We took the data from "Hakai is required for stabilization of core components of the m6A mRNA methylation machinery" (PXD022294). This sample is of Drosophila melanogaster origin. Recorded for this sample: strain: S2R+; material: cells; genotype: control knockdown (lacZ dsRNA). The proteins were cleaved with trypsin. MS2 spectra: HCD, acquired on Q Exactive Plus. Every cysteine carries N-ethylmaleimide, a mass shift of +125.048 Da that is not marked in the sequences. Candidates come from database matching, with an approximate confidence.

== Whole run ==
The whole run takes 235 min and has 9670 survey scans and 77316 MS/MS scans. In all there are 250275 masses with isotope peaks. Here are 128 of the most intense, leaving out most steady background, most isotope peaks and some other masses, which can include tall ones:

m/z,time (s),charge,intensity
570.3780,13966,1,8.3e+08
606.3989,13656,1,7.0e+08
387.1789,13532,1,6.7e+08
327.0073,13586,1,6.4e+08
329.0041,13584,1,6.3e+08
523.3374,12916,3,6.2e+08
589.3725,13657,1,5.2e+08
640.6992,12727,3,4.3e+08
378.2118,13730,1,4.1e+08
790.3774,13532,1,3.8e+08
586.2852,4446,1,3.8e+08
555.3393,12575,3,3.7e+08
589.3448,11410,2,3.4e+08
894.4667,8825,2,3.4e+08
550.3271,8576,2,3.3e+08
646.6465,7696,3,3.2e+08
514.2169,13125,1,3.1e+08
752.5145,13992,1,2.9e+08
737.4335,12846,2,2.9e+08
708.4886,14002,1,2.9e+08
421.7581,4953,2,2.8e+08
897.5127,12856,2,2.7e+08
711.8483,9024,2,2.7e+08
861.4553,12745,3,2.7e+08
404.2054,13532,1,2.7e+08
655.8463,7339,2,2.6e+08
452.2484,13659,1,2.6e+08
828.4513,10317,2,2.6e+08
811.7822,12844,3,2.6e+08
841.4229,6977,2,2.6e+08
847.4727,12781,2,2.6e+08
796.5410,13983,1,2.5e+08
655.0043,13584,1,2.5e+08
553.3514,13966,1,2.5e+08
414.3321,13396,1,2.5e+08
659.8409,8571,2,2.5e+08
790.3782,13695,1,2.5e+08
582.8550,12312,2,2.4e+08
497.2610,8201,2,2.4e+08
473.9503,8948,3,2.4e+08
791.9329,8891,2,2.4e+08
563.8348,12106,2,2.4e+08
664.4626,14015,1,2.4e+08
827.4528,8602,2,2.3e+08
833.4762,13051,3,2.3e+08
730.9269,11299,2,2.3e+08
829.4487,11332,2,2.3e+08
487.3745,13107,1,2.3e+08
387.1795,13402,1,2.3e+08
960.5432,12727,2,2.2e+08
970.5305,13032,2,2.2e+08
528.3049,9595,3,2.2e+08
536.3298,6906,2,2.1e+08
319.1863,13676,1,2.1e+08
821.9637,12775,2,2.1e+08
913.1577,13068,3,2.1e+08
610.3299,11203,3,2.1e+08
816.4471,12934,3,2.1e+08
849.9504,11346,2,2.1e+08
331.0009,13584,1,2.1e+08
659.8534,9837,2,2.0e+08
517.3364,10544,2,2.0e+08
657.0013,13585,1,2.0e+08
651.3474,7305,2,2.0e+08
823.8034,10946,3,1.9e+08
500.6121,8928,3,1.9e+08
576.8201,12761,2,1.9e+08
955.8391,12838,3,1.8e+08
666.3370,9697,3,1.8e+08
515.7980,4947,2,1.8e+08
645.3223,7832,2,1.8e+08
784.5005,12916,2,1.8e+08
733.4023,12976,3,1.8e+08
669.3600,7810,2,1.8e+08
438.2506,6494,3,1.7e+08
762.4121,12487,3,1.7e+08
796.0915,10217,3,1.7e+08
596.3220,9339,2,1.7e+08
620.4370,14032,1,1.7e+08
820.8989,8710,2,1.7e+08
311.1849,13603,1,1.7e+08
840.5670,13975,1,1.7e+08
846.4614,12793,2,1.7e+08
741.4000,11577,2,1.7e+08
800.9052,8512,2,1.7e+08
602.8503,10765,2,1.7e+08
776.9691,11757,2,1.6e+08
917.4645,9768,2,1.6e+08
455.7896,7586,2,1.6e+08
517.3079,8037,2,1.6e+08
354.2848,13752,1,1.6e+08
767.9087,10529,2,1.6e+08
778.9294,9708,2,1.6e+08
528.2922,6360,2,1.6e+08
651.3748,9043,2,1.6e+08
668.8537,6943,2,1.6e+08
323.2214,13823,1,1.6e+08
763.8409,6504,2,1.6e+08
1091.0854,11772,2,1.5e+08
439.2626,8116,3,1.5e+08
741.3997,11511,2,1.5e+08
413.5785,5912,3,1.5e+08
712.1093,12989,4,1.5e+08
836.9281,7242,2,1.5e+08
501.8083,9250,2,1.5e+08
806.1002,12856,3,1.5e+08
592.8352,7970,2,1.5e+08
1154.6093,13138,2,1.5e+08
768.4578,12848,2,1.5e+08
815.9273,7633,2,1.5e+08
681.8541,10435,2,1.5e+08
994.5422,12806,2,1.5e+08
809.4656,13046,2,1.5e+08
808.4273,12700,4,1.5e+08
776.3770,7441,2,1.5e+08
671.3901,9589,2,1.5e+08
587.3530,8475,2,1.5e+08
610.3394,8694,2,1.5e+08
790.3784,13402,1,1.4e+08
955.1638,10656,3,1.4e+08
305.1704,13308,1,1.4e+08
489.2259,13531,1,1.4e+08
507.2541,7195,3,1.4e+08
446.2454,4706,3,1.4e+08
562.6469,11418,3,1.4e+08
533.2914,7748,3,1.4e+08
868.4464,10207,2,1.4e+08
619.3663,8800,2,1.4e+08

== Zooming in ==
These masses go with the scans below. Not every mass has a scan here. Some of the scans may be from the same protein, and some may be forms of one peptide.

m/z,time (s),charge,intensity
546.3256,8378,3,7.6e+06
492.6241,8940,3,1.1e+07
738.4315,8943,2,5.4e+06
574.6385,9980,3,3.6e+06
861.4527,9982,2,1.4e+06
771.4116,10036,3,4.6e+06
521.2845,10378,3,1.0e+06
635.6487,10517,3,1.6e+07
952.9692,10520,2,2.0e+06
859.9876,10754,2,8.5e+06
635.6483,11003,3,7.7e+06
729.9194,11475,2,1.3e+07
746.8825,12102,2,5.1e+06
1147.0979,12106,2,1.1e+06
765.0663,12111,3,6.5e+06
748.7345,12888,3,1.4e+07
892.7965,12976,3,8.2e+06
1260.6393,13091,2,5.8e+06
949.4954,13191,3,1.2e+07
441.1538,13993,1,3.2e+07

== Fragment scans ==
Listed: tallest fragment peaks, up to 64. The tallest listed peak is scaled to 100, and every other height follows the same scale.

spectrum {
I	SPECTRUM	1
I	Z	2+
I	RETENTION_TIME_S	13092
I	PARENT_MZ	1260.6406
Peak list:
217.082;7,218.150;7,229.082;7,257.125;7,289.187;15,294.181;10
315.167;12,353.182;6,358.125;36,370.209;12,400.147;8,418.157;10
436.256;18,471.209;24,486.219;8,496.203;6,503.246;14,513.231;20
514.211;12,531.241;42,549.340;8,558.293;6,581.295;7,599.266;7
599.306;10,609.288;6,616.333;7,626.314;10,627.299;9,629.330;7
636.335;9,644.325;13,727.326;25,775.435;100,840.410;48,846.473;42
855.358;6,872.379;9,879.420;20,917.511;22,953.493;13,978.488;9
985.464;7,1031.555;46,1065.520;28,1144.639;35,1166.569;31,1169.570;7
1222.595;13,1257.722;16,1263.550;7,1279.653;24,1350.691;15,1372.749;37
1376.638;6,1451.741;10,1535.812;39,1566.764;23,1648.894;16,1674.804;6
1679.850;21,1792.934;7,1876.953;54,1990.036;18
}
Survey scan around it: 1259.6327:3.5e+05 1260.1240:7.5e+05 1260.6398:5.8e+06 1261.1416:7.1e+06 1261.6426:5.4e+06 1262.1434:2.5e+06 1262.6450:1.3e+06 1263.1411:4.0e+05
What it could be:
1) SESNLICLYDLLNAAPELFAAK: 0.99
Fragment ions:
217.082,b2
218.150,y2
257.125,int. NAA
289.187,y3
315.167,int. SNL
370.209,int. LNAA
400.147,b4-H2O
418.157,b4
436.256,y4
503.246,a5
513.231,b5-H2O
514.211,b5-NH3
531.241,b5
549.340,y5
558.293,int. PELFA
616.333,a6
626.314,b6-H2O
627.299,b6-NH3
629.330,int. PELFAA
644.325,b6
775.435,y7
846.473,y8
855.358,b7-NH3
872.379,b7
917.511,y9
985.464,b8
1031.555,y10
1144.639,y11
1257.722,y12
1263.550,b10
1372.749,y13
1376.638,b11
1535.812,y14
1648.894,y15
1674.804,b14
1876.953,y16
1990.036,y17

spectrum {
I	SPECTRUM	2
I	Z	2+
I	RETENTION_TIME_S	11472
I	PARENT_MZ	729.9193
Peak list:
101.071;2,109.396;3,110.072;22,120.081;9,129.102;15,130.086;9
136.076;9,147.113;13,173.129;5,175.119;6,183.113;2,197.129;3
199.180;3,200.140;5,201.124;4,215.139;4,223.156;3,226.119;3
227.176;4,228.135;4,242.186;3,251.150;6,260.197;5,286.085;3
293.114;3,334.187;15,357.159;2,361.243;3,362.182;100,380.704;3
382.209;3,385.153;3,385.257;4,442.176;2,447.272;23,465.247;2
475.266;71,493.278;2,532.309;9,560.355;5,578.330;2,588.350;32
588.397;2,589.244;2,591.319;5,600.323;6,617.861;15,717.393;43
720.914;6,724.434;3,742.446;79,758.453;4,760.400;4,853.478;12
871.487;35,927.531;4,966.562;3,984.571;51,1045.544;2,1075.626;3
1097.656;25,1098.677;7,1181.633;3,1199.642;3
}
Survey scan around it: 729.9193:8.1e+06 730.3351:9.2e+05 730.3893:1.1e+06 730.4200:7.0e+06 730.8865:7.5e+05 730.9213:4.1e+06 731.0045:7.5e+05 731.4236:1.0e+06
What it could be:
1) (-17.03)-QLHLLEPLGNTLK: 0.99
Fragment ions:
101.071,immonium Q
110.072,immonium H
129.102,y1-H2O
130.086,y1-NH3
147.113,y1
197.129,a2
199.180,int. LL-CO
215.139,int. TL
223.156,int. LH-CO
227.176,int. LL
242.186,y2-H2O
251.150,int. LH
260.197,y2
334.187,a3
361.243,y3
362.182,b3
382.209,int. PLGN
447.272,a4
475.266,b4
493.278,int. HLLE
532.309,y5
560.355,a5
588.350,b5
591.319,b11-H2O++
600.323,b11++
617.861,y11++
717.393,b6
720.914,parent-H2O++
724.434,y7-H2O
742.446,y7
853.478,y8-H2O
871.487,y8
927.531,b8
966.562,y9-H2O
984.571,y9
1097.656,y10
1181.633,b11-H2O
1199.642,b11

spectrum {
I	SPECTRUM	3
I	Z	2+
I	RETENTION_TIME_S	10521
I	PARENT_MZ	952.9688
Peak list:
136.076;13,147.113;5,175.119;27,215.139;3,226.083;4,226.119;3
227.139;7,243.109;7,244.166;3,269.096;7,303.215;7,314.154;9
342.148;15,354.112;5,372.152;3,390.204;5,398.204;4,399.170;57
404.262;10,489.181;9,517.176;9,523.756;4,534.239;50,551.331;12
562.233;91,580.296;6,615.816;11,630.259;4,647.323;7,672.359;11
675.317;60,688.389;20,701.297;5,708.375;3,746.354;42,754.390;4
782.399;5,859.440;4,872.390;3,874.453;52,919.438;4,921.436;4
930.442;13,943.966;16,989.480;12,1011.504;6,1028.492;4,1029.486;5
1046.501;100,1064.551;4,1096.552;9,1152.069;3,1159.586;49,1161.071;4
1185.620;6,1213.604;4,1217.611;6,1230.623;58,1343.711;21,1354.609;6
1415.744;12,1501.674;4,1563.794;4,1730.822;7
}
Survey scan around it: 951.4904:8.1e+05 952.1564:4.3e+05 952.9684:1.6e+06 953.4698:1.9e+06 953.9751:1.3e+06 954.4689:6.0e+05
What it could be:
1) CLGYLAIGDGEHFTKR: 0.99
Fragment ions:
136.076,immonium Y
175.119,y1
303.215,y2
314.154,a2
342.148,b2
399.170,b3
404.262,y3
523.756,y9++
534.239,a4
551.331,y4
562.233,b4
580.296,y10++
615.816,y11++
647.323,a5
672.359,y12++
675.317,b5
688.389,y5
746.354,b6
782.399,y14++
859.440,b7
874.453,y7
943.966,parent-H2O++
989.480,y8
1028.492,y9-H2O
1029.486,y9-H2O 13C
1046.501,y9
1159.586,y10
1213.604,y11-NH3
1230.623,y11
1343.711,y12
1354.609,b12
1501.674,b13
1563.794,y14
1730.822,b15

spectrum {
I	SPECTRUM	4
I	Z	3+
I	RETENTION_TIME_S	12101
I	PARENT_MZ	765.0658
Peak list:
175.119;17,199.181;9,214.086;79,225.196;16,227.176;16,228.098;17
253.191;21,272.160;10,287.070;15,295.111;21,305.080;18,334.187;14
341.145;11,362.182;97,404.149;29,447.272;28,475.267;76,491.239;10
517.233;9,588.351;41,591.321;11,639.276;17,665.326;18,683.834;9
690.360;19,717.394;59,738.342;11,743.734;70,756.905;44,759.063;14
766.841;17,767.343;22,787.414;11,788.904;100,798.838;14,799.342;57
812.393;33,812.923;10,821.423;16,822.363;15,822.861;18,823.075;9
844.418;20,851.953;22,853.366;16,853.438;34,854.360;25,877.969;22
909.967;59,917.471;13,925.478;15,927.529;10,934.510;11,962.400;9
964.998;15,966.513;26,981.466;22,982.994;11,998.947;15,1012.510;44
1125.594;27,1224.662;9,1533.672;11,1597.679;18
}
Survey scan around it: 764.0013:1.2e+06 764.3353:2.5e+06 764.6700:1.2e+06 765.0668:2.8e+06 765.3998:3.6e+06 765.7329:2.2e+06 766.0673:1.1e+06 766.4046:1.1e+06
Against scan 2, the neutral mass is about 834.35 Da heavier. The peaks in common include scan 2's b3, b4, b5, b6 and b8. Shifted by that mass: scan 2's y1 to 981.466 (y8 here).
What it could be:
1) (-17.03)-QLHLLEPLGNTLKDVSETM(+15.99)R: 0.99
Fragment ions:
175.119,y1
199.181,int. LL-CO
227.176,int. LL
334.187,a3
362.182,b3
447.272,a4
475.267,b4
491.239,y8++
588.351,b5
591.321,b11-H2O++
639.276,y5
683.834,y12++
690.360,y18+++
717.394,b6
738.342,y6
743.734,parent-CH4SO+++
756.905,y14-CH4SO++
759.063,parent-H2O+++
788.904,y14++
844.418,y15-H2O++
853.366,y7
877.969,y16-CH4SO++
909.967,y16++
917.471,y8-CH4SO
927.529,b8
934.510,y17-CH4SO++
966.513,y17++
981.466,y8

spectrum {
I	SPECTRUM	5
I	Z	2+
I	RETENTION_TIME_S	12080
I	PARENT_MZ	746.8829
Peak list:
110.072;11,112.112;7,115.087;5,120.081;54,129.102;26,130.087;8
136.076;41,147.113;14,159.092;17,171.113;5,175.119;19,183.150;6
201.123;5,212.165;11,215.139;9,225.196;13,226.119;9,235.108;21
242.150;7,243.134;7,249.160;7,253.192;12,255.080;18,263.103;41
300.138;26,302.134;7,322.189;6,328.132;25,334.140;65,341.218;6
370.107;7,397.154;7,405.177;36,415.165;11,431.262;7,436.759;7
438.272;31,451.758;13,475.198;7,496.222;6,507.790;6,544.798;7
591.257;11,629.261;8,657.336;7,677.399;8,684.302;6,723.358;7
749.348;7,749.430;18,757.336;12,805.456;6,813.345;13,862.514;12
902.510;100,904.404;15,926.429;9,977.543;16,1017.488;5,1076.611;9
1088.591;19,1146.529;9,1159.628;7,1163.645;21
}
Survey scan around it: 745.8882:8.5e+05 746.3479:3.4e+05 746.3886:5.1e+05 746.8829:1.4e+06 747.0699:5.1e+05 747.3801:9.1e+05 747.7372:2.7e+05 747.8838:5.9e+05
What it could be:
1) DFAAWPQFVNAVK: 0.99
Fragment ions:
120.081,immonium F
129.102,y1-H2O
130.087,y1-NH3
147.113,y1
159.092,immonium W
171.113,int. AV
226.119,int. PQ
235.108,a2
263.103,b2
334.140,b3
405.177,b4
431.262,y4
451.758,y8++
544.798,y9++
591.257,b5
657.336,int. PQFVNA
677.399,y6
805.456,y7
902.510,y8
1088.591,y9
1159.628,y10

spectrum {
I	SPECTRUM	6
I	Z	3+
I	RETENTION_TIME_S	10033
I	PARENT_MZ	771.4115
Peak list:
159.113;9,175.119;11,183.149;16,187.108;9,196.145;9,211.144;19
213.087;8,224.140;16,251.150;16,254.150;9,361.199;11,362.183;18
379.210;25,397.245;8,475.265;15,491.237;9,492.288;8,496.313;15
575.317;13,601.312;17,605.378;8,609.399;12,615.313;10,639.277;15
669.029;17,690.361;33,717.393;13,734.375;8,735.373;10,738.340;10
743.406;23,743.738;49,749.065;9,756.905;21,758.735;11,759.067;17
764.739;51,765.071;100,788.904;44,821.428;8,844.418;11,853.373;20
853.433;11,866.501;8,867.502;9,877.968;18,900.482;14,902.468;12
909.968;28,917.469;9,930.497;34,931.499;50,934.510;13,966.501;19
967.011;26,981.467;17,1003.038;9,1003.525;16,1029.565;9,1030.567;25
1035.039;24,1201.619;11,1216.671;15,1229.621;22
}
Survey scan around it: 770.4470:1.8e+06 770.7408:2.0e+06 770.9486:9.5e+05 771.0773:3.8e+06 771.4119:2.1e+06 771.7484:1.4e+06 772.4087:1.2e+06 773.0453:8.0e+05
What it could be:
1) QLHLLEPLGNTLKDVSETM(+15.99)R isolated at M+2: 0.99
Fragment ions:
159.113,int. VS-CO
175.119,y1
183.149,int. PL-CO
187.108,int. VS
211.144,int. PL
224.140,b2-H2O
251.150,int. LH
361.199,b3-H2O
362.183,b3-NH3
379.210,b3
475.265,b4-NH3
491.237,y8++
605.378,b5
639.277,y5
690.361,y18+++
717.393,b6-NH3
738.340,y6
756.905,y14-CH4SO++
764.739,parent-H2O+++
765.071,parent-NH3+++
788.904,y14++
821.428,y15-CH4SO++
844.418,y15-H2O++
853.373,y7
853.433,y15++
877.968,y16-CH4SO++
909.968,y16++
917.469,y8-CH4SO
934.510,y17-CH4SO++
966.501,y17++
967.011,y17++ 13C
981.467,y8
1003.038,y18-CH4SO++
1035.039,y18++
1216.671,b11

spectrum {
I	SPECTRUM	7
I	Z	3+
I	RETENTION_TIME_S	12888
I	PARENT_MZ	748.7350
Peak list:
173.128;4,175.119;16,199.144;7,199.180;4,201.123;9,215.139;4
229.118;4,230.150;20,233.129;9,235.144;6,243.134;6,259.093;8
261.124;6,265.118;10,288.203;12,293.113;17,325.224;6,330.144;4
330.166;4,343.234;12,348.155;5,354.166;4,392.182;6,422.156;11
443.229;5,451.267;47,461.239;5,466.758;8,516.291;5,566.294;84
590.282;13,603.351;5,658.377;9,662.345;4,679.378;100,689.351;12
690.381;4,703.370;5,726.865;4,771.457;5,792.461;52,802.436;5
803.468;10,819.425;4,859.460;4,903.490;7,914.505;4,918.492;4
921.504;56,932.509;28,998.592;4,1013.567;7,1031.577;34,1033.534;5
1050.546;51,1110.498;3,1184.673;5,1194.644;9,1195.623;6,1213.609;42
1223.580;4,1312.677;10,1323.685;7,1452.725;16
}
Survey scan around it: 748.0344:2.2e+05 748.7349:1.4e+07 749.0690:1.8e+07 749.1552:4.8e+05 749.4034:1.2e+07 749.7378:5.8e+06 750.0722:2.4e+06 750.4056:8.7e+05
What it could be:
1) TKLPYSLEVYEELLDYLR: 0.99
Fragment ions:
173.128,int. SL-CO
175.119,y1
201.123,int. SL
215.139,int. LE-CO
229.118,int. EV
230.150,b2
233.129,int. PY-CO
243.134,int. LE
259.093,int. EE
261.124,int. PY
265.118,int. YE-CO
288.203,y2
293.113,int. YE
325.224,b3-H2O
330.144,int. PYS-H2O
330.166,int. SLE
343.234,b3
348.155,int. PYS
392.182,int. EVY
422.156,int. YEE
451.267,y3
461.239,int. LPYS
466.758,b8++
516.291,b9++
566.294,y4
590.282,int. PYSLE
603.351,b5
662.345,b11++
679.378,y5
689.351,int. PYSLEV
690.381,b6
726.865,b12++
792.461,y6
803.468,b7
903.490,y7-H2O
914.505,b8-H2O
921.504,y7
932.509,b8
1013.567,b9-H2O
1031.577,b9
1050.546,y8
1194.644,b10
1213.609,y9
1312.677,y10
1323.685,b11
1452.725,b12

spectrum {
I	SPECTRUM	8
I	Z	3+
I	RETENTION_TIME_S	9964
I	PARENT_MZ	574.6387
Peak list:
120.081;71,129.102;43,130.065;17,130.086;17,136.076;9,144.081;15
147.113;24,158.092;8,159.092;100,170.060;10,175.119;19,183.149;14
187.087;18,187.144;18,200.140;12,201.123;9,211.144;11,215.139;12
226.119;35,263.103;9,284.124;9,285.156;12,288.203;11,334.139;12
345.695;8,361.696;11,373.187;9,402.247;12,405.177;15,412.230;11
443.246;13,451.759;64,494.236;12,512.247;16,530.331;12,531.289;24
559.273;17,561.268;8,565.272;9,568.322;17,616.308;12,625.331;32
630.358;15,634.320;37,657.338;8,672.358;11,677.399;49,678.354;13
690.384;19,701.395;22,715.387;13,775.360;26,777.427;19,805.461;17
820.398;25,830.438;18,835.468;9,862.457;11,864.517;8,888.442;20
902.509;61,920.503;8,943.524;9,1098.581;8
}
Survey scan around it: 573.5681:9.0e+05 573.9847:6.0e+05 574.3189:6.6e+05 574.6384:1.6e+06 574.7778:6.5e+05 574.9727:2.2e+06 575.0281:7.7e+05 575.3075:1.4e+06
Compared with scan 5, the neutral mass is about 229.14 Da heavier. Recurring here: scan 5's y1, y6, y7, y8 and y8++. Moved by the same mass: scan 5's b4 to 634.320 (b6 here), b5 to 820.398 (b7 here).
What it could be:
1) TKDFAAWPQFVNAVK: 0.90
Fragment ions:
120.081,immonium F
129.102,y1-H2O
130.086,y1-NH3
147.113,y1
159.092,immonium W
226.119,int. PQ
263.103,int. DF
285.156,int. VNA
334.139,int. DFA
373.187,int. PQF
405.177,int. DFAA
443.246,y8-NH3++
451.759,y8++
530.331,y5
616.308,b6-H2O
634.320,b6
657.338,int. PQFVNA
677.399,y6
805.461,y7
820.398,b7
902.509,y8

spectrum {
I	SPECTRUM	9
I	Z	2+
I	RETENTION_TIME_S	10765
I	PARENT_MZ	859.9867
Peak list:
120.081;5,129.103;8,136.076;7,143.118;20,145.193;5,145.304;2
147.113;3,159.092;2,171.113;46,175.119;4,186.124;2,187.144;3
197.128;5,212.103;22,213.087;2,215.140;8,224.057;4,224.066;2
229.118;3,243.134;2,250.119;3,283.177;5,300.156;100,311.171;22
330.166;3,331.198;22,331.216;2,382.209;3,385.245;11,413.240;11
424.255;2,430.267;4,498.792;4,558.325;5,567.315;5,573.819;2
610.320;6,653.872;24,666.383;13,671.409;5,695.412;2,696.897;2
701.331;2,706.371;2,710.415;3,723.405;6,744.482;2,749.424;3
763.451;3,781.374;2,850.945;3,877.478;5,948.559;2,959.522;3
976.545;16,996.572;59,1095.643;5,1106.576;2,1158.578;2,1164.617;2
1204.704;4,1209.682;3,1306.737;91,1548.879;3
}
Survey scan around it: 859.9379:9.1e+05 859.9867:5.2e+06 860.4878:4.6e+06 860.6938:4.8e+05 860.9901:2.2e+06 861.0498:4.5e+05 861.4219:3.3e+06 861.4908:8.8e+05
What it could be:
1) AVEIPNVPVEIQVPSK: 0.99
Fragment ions:
129.103,y1-H2O
143.118,a2
147.113,y1
171.113,b2
197.128,int. VP
212.103,int. PN
215.140,int. EI-CO
229.118,int. VE
243.134,int. EI
300.156,b3
311.171,int. PNV
331.198,y3
385.245,a4
413.240,b4
424.255,int. IPNV
430.267,y4
498.792,y9++
558.325,y5
567.315,int. PVEIQ
653.872,y12++
666.383,int. PVEIQV
671.409,y6
695.412,a7
706.371,b7-NH3
710.415,y13++
723.405,b7
996.572,y9
1095.643,y10
1209.682,y11
1306.737,y12

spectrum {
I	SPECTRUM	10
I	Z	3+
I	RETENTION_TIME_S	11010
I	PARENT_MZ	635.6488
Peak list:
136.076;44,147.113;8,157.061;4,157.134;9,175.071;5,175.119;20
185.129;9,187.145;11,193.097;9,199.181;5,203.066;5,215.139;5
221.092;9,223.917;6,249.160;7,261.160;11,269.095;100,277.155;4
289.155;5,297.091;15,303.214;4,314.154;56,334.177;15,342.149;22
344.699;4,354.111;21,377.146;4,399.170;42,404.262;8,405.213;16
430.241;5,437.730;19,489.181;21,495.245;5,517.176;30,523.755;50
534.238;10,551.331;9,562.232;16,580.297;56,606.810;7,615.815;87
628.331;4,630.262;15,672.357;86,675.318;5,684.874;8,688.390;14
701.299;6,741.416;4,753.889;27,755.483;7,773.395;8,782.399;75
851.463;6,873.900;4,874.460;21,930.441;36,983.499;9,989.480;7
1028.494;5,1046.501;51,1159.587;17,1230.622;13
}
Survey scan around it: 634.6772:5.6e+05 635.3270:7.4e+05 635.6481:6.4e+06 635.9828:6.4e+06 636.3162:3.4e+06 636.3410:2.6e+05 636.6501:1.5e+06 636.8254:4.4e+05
The same neutral mass as scan 3, in a different charge state, but 8 min later. Shared peaks include that scan's y9, y9++, y10, y10++, y11, y11++, y12++ and y14++.
What it could be:
1) CLGYLAIGDGEHFTKR: 0.99
Fragment ions:
136.076,immonium Y
157.134,int. LA-CO
175.119,y1
185.129,int. LA
193.097,int. GY-CO
221.092,int. GY
249.160,int. YL-CO
277.155,int. YL
303.214,y2
314.154,a2
334.177,int. LGY
342.149,b2
344.699,y5++
399.170,b3
404.262,y3
405.213,int. GYLA
437.730,y7++
495.245,y8++
523.755,y9++
534.238,a4
551.331,y4
562.232,b4
580.297,y10++
606.810,y11-H2O++
615.815,y11++
672.357,y12++
675.318,b5
688.390,y5
753.889,y13++
773.395,y14-H2O++
782.399,y14++
874.460,y7
989.480,y8
1028.494,y9-H2O
1046.501,y9
1159.587,y10
1230.622,y11

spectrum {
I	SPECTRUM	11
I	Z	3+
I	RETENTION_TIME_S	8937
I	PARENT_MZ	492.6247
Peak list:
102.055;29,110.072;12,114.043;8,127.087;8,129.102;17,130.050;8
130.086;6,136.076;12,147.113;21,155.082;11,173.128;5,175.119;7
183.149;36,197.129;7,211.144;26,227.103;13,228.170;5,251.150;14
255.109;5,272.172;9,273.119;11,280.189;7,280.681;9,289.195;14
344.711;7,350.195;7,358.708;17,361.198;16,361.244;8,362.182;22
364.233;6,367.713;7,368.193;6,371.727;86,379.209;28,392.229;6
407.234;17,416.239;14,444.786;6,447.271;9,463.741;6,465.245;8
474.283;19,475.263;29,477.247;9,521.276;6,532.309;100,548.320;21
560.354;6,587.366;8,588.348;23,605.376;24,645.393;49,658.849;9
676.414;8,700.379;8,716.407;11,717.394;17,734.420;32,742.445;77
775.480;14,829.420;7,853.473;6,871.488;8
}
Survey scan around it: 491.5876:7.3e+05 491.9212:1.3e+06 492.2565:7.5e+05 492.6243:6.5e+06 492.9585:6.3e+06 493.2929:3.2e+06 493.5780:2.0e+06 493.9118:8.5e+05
Against scan 2, the neutral mass is about 17.03 Da heavier. Recurring here: scan 2's y1, y3, y5, y7 and y8. Moved by the same mass: scan 2's b3 to 379.209, b5 to 605.376, b6 to 734.420.
What it could be:
1) QLHLLEPLGNTLK: 0.99
Fragment ions:
102.055,immonium E
110.072,immonium H
129.102,y1-H2O
130.086,y1-NH3
147.113,y1
183.149,int. PL-CO
211.144,int. PL
227.103,int. EP
251.150,int. LH
255.109,int. GNT-H2O
273.119,int. GNT
358.708,b6-H2O++
361.198,b3-H2O
361.244,y3
362.182,b3-NH3
364.233,int. LHL
367.713,b6++
371.727,y7++
379.209,b3
407.234,b7-H2O++
416.239,b7++
474.283,b4-H2O
475.263,b4-NH3
532.309,y5
587.366,b5-H2O
588.348,b5-NH3
605.376,b5
645.393,y6
716.407,b6-H2O
717.394,b6-NH3
734.420,b6
742.445,y7
853.473,y8-H2O
871.488,y8

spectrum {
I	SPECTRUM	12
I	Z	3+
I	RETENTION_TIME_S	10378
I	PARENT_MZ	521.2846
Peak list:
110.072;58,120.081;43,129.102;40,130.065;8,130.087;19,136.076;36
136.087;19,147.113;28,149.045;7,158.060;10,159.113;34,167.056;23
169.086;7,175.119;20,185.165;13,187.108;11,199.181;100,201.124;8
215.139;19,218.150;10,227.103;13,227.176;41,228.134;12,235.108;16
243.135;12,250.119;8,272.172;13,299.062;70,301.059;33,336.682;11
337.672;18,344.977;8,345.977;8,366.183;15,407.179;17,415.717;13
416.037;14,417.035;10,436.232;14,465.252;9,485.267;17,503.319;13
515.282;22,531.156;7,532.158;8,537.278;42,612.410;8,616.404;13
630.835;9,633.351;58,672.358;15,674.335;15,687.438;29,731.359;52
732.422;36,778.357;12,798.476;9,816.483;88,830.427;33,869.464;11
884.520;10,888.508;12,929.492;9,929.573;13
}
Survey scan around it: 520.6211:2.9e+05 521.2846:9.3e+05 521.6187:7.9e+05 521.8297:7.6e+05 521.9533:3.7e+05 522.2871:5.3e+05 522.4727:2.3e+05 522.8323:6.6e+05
What it could be:
1) (+26.02)-HGWLLVVGHTFNR: 0.75
Fragment ions:
110.072,immonium H
120.081,immonium F
136.087,a1
175.119,y1
337.672,y5++
366.183,y6++
407.179,b3
415.717,y7++
436.232,y3
465.252,y8++
515.282,parent-H2O+++
537.278,y4
633.351,b5
674.335,y5
731.359,y6
732.422,b6
830.427,y7
888.508,b8
929.492,y8

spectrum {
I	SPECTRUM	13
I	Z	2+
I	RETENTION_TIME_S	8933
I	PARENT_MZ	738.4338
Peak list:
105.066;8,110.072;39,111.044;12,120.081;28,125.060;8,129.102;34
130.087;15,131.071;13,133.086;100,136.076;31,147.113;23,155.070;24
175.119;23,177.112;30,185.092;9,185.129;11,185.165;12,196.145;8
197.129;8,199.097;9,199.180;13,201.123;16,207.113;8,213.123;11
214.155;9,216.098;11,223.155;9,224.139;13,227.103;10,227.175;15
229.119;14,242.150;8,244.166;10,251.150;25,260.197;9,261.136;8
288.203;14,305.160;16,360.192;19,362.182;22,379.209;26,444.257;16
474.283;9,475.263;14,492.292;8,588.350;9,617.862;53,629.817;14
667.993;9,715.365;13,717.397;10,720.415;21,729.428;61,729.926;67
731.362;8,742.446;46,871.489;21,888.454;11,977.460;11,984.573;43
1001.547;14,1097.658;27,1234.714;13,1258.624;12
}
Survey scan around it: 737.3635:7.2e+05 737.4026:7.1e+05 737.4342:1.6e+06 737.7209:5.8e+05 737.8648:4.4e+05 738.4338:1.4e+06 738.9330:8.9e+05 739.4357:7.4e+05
Same neutral mass as scan 11, at another charge and at about the same time. The peaks in common include that scan's b3, y1, y7 and y8.
What it could be:
1) QLHLLEPLGNTLK: 0.99
Fragment ions:
110.072,immonium H
129.102,y1-H2O
130.087,y1-NH3
147.113,y1
199.180,int. LL-CO
214.155,a2
216.098,int. NT
223.155,int. LH-CO
224.139,b2-H2O
227.103,int. EP
227.175,int. LL
242.150,b2
251.150,int. LH
260.197,y2
362.182,b3-NH3
379.209,b3
474.283,b4-H2O
475.263,b4-NH3
492.292,b4
588.350,b5-NH3
617.862,y11++
717.397,b6-NH3
729.428,parent-H2O++
729.926,parent-NH3++
742.446,y7
871.489,y8
984.573,y9
1097.658,y10
1234.714,y11

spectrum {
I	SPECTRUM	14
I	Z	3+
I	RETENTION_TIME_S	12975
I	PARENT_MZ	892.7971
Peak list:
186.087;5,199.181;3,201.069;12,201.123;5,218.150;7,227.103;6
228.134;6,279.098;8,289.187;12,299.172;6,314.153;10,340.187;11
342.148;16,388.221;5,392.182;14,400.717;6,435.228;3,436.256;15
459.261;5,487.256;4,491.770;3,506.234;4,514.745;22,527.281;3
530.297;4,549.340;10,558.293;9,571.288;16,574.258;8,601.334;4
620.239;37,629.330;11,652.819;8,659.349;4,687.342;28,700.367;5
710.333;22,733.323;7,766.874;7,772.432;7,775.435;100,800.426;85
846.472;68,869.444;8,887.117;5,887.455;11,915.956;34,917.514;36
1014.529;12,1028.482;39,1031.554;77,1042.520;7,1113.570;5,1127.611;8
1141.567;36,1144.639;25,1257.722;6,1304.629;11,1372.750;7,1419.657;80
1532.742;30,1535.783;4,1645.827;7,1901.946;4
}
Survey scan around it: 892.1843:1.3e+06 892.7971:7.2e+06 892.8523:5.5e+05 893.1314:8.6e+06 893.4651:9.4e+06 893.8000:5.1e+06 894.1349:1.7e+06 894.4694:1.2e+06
Relative to scan 1, this peptide measures about 156.10 Da heavier. The peaks in common include scan 1's y5, y7, y8, y9, y10, y11, y12 and y13. Shifted by that mass: scan 1's b4 to 574.258 (b5 here), b5 to 687.342 (b6 here), b6 to 800.426 (b7 here), b7 to 1028.482 (b8 here), b8 to 1141.567 (b9 here).
What it could be:
1) RSESNLICLYDLLNAAPELFAAK: 0.99
Fragment ions:
186.087,int. NA
201.123,y2-NH3
218.150,y2
227.103,int. PE
228.134,int. NL
279.098,int. YD
289.187,y3
299.172,int. LNA
314.153,int. IC-CO
340.187,int. PEL
342.148,int. IC
388.221,y7++
392.182,int. LYD
400.717,b7++
436.256,y4
459.261,y9++
487.256,int. PELF
506.234,b8-NH3++
514.745,b8++
549.340,y5
558.293,int. PELFA
571.288,b9++
574.258,b5
620.239,int. CLYD
629.330,int. PELFAA
652.819,b10++
659.349,a6
687.342,b6
710.333,b11++
766.874,b12++
772.432,a7
775.435,y7
800.426,b7
846.472,y8
887.117,parent-NH3+++
887.455,parent-NH3+++ 13C
915.956,b15++
917.514,y9
1014.529,y10-NH3
1028.482,b8
1031.554,y10
1113.570,a9
1127.611,y11-NH3
1141.567,b9
1144.639,y11
1257.722,y12
1304.629,b10
1372.750,y13
1419.657,b11
1532.742,b12
1645.827,b13
1901.946,b16

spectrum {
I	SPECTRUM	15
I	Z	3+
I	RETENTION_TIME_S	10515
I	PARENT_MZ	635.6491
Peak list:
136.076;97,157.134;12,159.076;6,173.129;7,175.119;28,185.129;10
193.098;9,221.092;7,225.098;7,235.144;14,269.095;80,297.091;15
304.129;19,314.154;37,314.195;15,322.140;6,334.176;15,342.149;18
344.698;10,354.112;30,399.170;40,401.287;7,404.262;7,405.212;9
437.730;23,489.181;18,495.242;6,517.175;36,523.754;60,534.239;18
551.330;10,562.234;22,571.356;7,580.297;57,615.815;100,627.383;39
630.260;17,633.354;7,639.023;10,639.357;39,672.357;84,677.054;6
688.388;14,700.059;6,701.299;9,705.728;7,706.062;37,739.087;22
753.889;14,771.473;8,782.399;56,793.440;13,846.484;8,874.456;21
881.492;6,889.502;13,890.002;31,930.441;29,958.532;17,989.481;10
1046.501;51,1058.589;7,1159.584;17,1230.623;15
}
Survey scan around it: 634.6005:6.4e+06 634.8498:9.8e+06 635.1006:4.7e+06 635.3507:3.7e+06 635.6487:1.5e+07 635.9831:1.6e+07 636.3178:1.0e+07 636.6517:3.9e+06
The same precursor as scan 10, but 8 min earlier. Shared peaks include scan 10's y9++, y10, y10++, y11, y11++, y12++, y13++ and y14++.
What it could be:
1) CLGYLAIGDGEHFTKR: 0.99
Fragment ions:
136.076,immonium Y
157.134,int. LA-CO
175.119,y1
185.129,int. LA
193.098,int. GY-CO
221.092,int. GY
314.154,a2
334.176,int. LGY
342.149,b2
344.698,y5++
399.170,b3
404.262,y3
405.212,int. GYLA
437.730,y7++
495.242,y8++
523.754,y9++
534.239,a4
551.330,y4
562.234,b4
580.297,y10++
615.815,y11++
672.357,y12++
688.388,y5
753.889,y13++
782.399,y14++
874.456,y7
989.481,y8
1046.501,y9
1159.584,y10
1230.623,y11

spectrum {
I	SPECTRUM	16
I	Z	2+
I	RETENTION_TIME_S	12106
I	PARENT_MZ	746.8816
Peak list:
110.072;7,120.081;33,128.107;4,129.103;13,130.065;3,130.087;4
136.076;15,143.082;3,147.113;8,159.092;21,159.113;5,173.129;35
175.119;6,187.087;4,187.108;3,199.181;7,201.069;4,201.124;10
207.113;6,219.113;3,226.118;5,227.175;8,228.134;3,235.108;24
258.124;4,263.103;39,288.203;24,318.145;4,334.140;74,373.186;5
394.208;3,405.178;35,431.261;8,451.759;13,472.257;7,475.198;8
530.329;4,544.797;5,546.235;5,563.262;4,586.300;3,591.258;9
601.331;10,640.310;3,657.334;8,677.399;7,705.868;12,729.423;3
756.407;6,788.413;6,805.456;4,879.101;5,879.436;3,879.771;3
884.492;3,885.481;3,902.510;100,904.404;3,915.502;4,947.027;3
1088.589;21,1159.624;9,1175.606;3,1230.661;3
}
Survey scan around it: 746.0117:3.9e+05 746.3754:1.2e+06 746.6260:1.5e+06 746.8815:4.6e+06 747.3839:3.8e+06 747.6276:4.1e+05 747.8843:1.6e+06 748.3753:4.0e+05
Same precursor as scan 5 and at about the same time. Recurring here: that scan's y4, y6, y7, y8, y8++, y9, y9++ and y10.
What it could be:
1) DFAAWPQFVNAVK: 0.99
Fragment ions:
120.081,immonium F
129.103,y1-H2O
130.087,y1-NH3
143.082,int. AA
147.113,y1
159.092,immonium W
219.113,int. FA
226.118,int. PQ
235.108,a2
258.124,int. AW
263.103,b2
334.140,b3
373.186,int. PQF
405.178,b4
431.261,y4
451.759,y8++
472.257,int. PQFV
530.329,y5
544.797,y9++
563.262,a5
586.300,int. PQFVN
591.258,b5
657.334,int. PQFVNA
677.399,y6
805.456,y7
885.481,y8-NH3
902.510,y8
1088.589,y9
1159.624,y10
1230.661,y11

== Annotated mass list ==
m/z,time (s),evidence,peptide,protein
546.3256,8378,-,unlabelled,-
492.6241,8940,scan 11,QLHLLEPLGNTLK,CG8858
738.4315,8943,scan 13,QLHLLEPLGNTLK,CG8858
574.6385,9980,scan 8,TKDFAAWPQFVNAVK,CG8858
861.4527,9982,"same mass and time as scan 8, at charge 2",TKDFAAWPQFVNAVK,CG8858
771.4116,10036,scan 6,QLHLLEPLGNTLKDVSETM(+15.99)R isolated at M+2,CG8858
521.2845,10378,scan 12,(+26.02)-HGWLLVVGHTFNR (uncertain),"CG8858, if the peptide is right"
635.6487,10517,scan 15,CLGYLAIGDGEHFTKR,CG8858
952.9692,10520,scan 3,CLGYLAIGDGEHFTKR,CG8858
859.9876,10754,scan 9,AVEIPNVPVEIQVPSK,CG8858
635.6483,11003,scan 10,CLGYLAIGDGEHFTKR,CG8858
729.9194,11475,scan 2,(-17.03)-QLHLLEPLGNTLK,CG8858
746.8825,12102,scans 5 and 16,DFAAWPQFVNAVK,CG8858
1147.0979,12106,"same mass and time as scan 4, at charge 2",(-17.03)-QLHLLEPLGNTLKDVSETM(+15.99)R,CG8858
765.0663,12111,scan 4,(-17.03)-QLHLLEPLGNTLKDVSETM(+15.99)R,CG8858
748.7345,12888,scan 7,TKLPYSLEVYEELLDYLR,CG8858
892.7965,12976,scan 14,RSESNLICLYDLLNAAPELFAAK,CG8858
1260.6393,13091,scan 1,SESNLICLYDLLNAAPELFAAK,CG8858
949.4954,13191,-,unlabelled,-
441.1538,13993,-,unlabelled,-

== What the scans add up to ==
- Scans 1, 2, 3, 4, 5, 6, 7, 8, 9, 10, 11, 13, 14, 15 and 16: 9 peptides of Proteasome-associated protein ECM29 homolog (CG8858, Q9V677). These scans cover residues 594-611, 664-706, 769-783, 810-825 and 872-887 of its 1890 residues. Scan 12 may belong here too.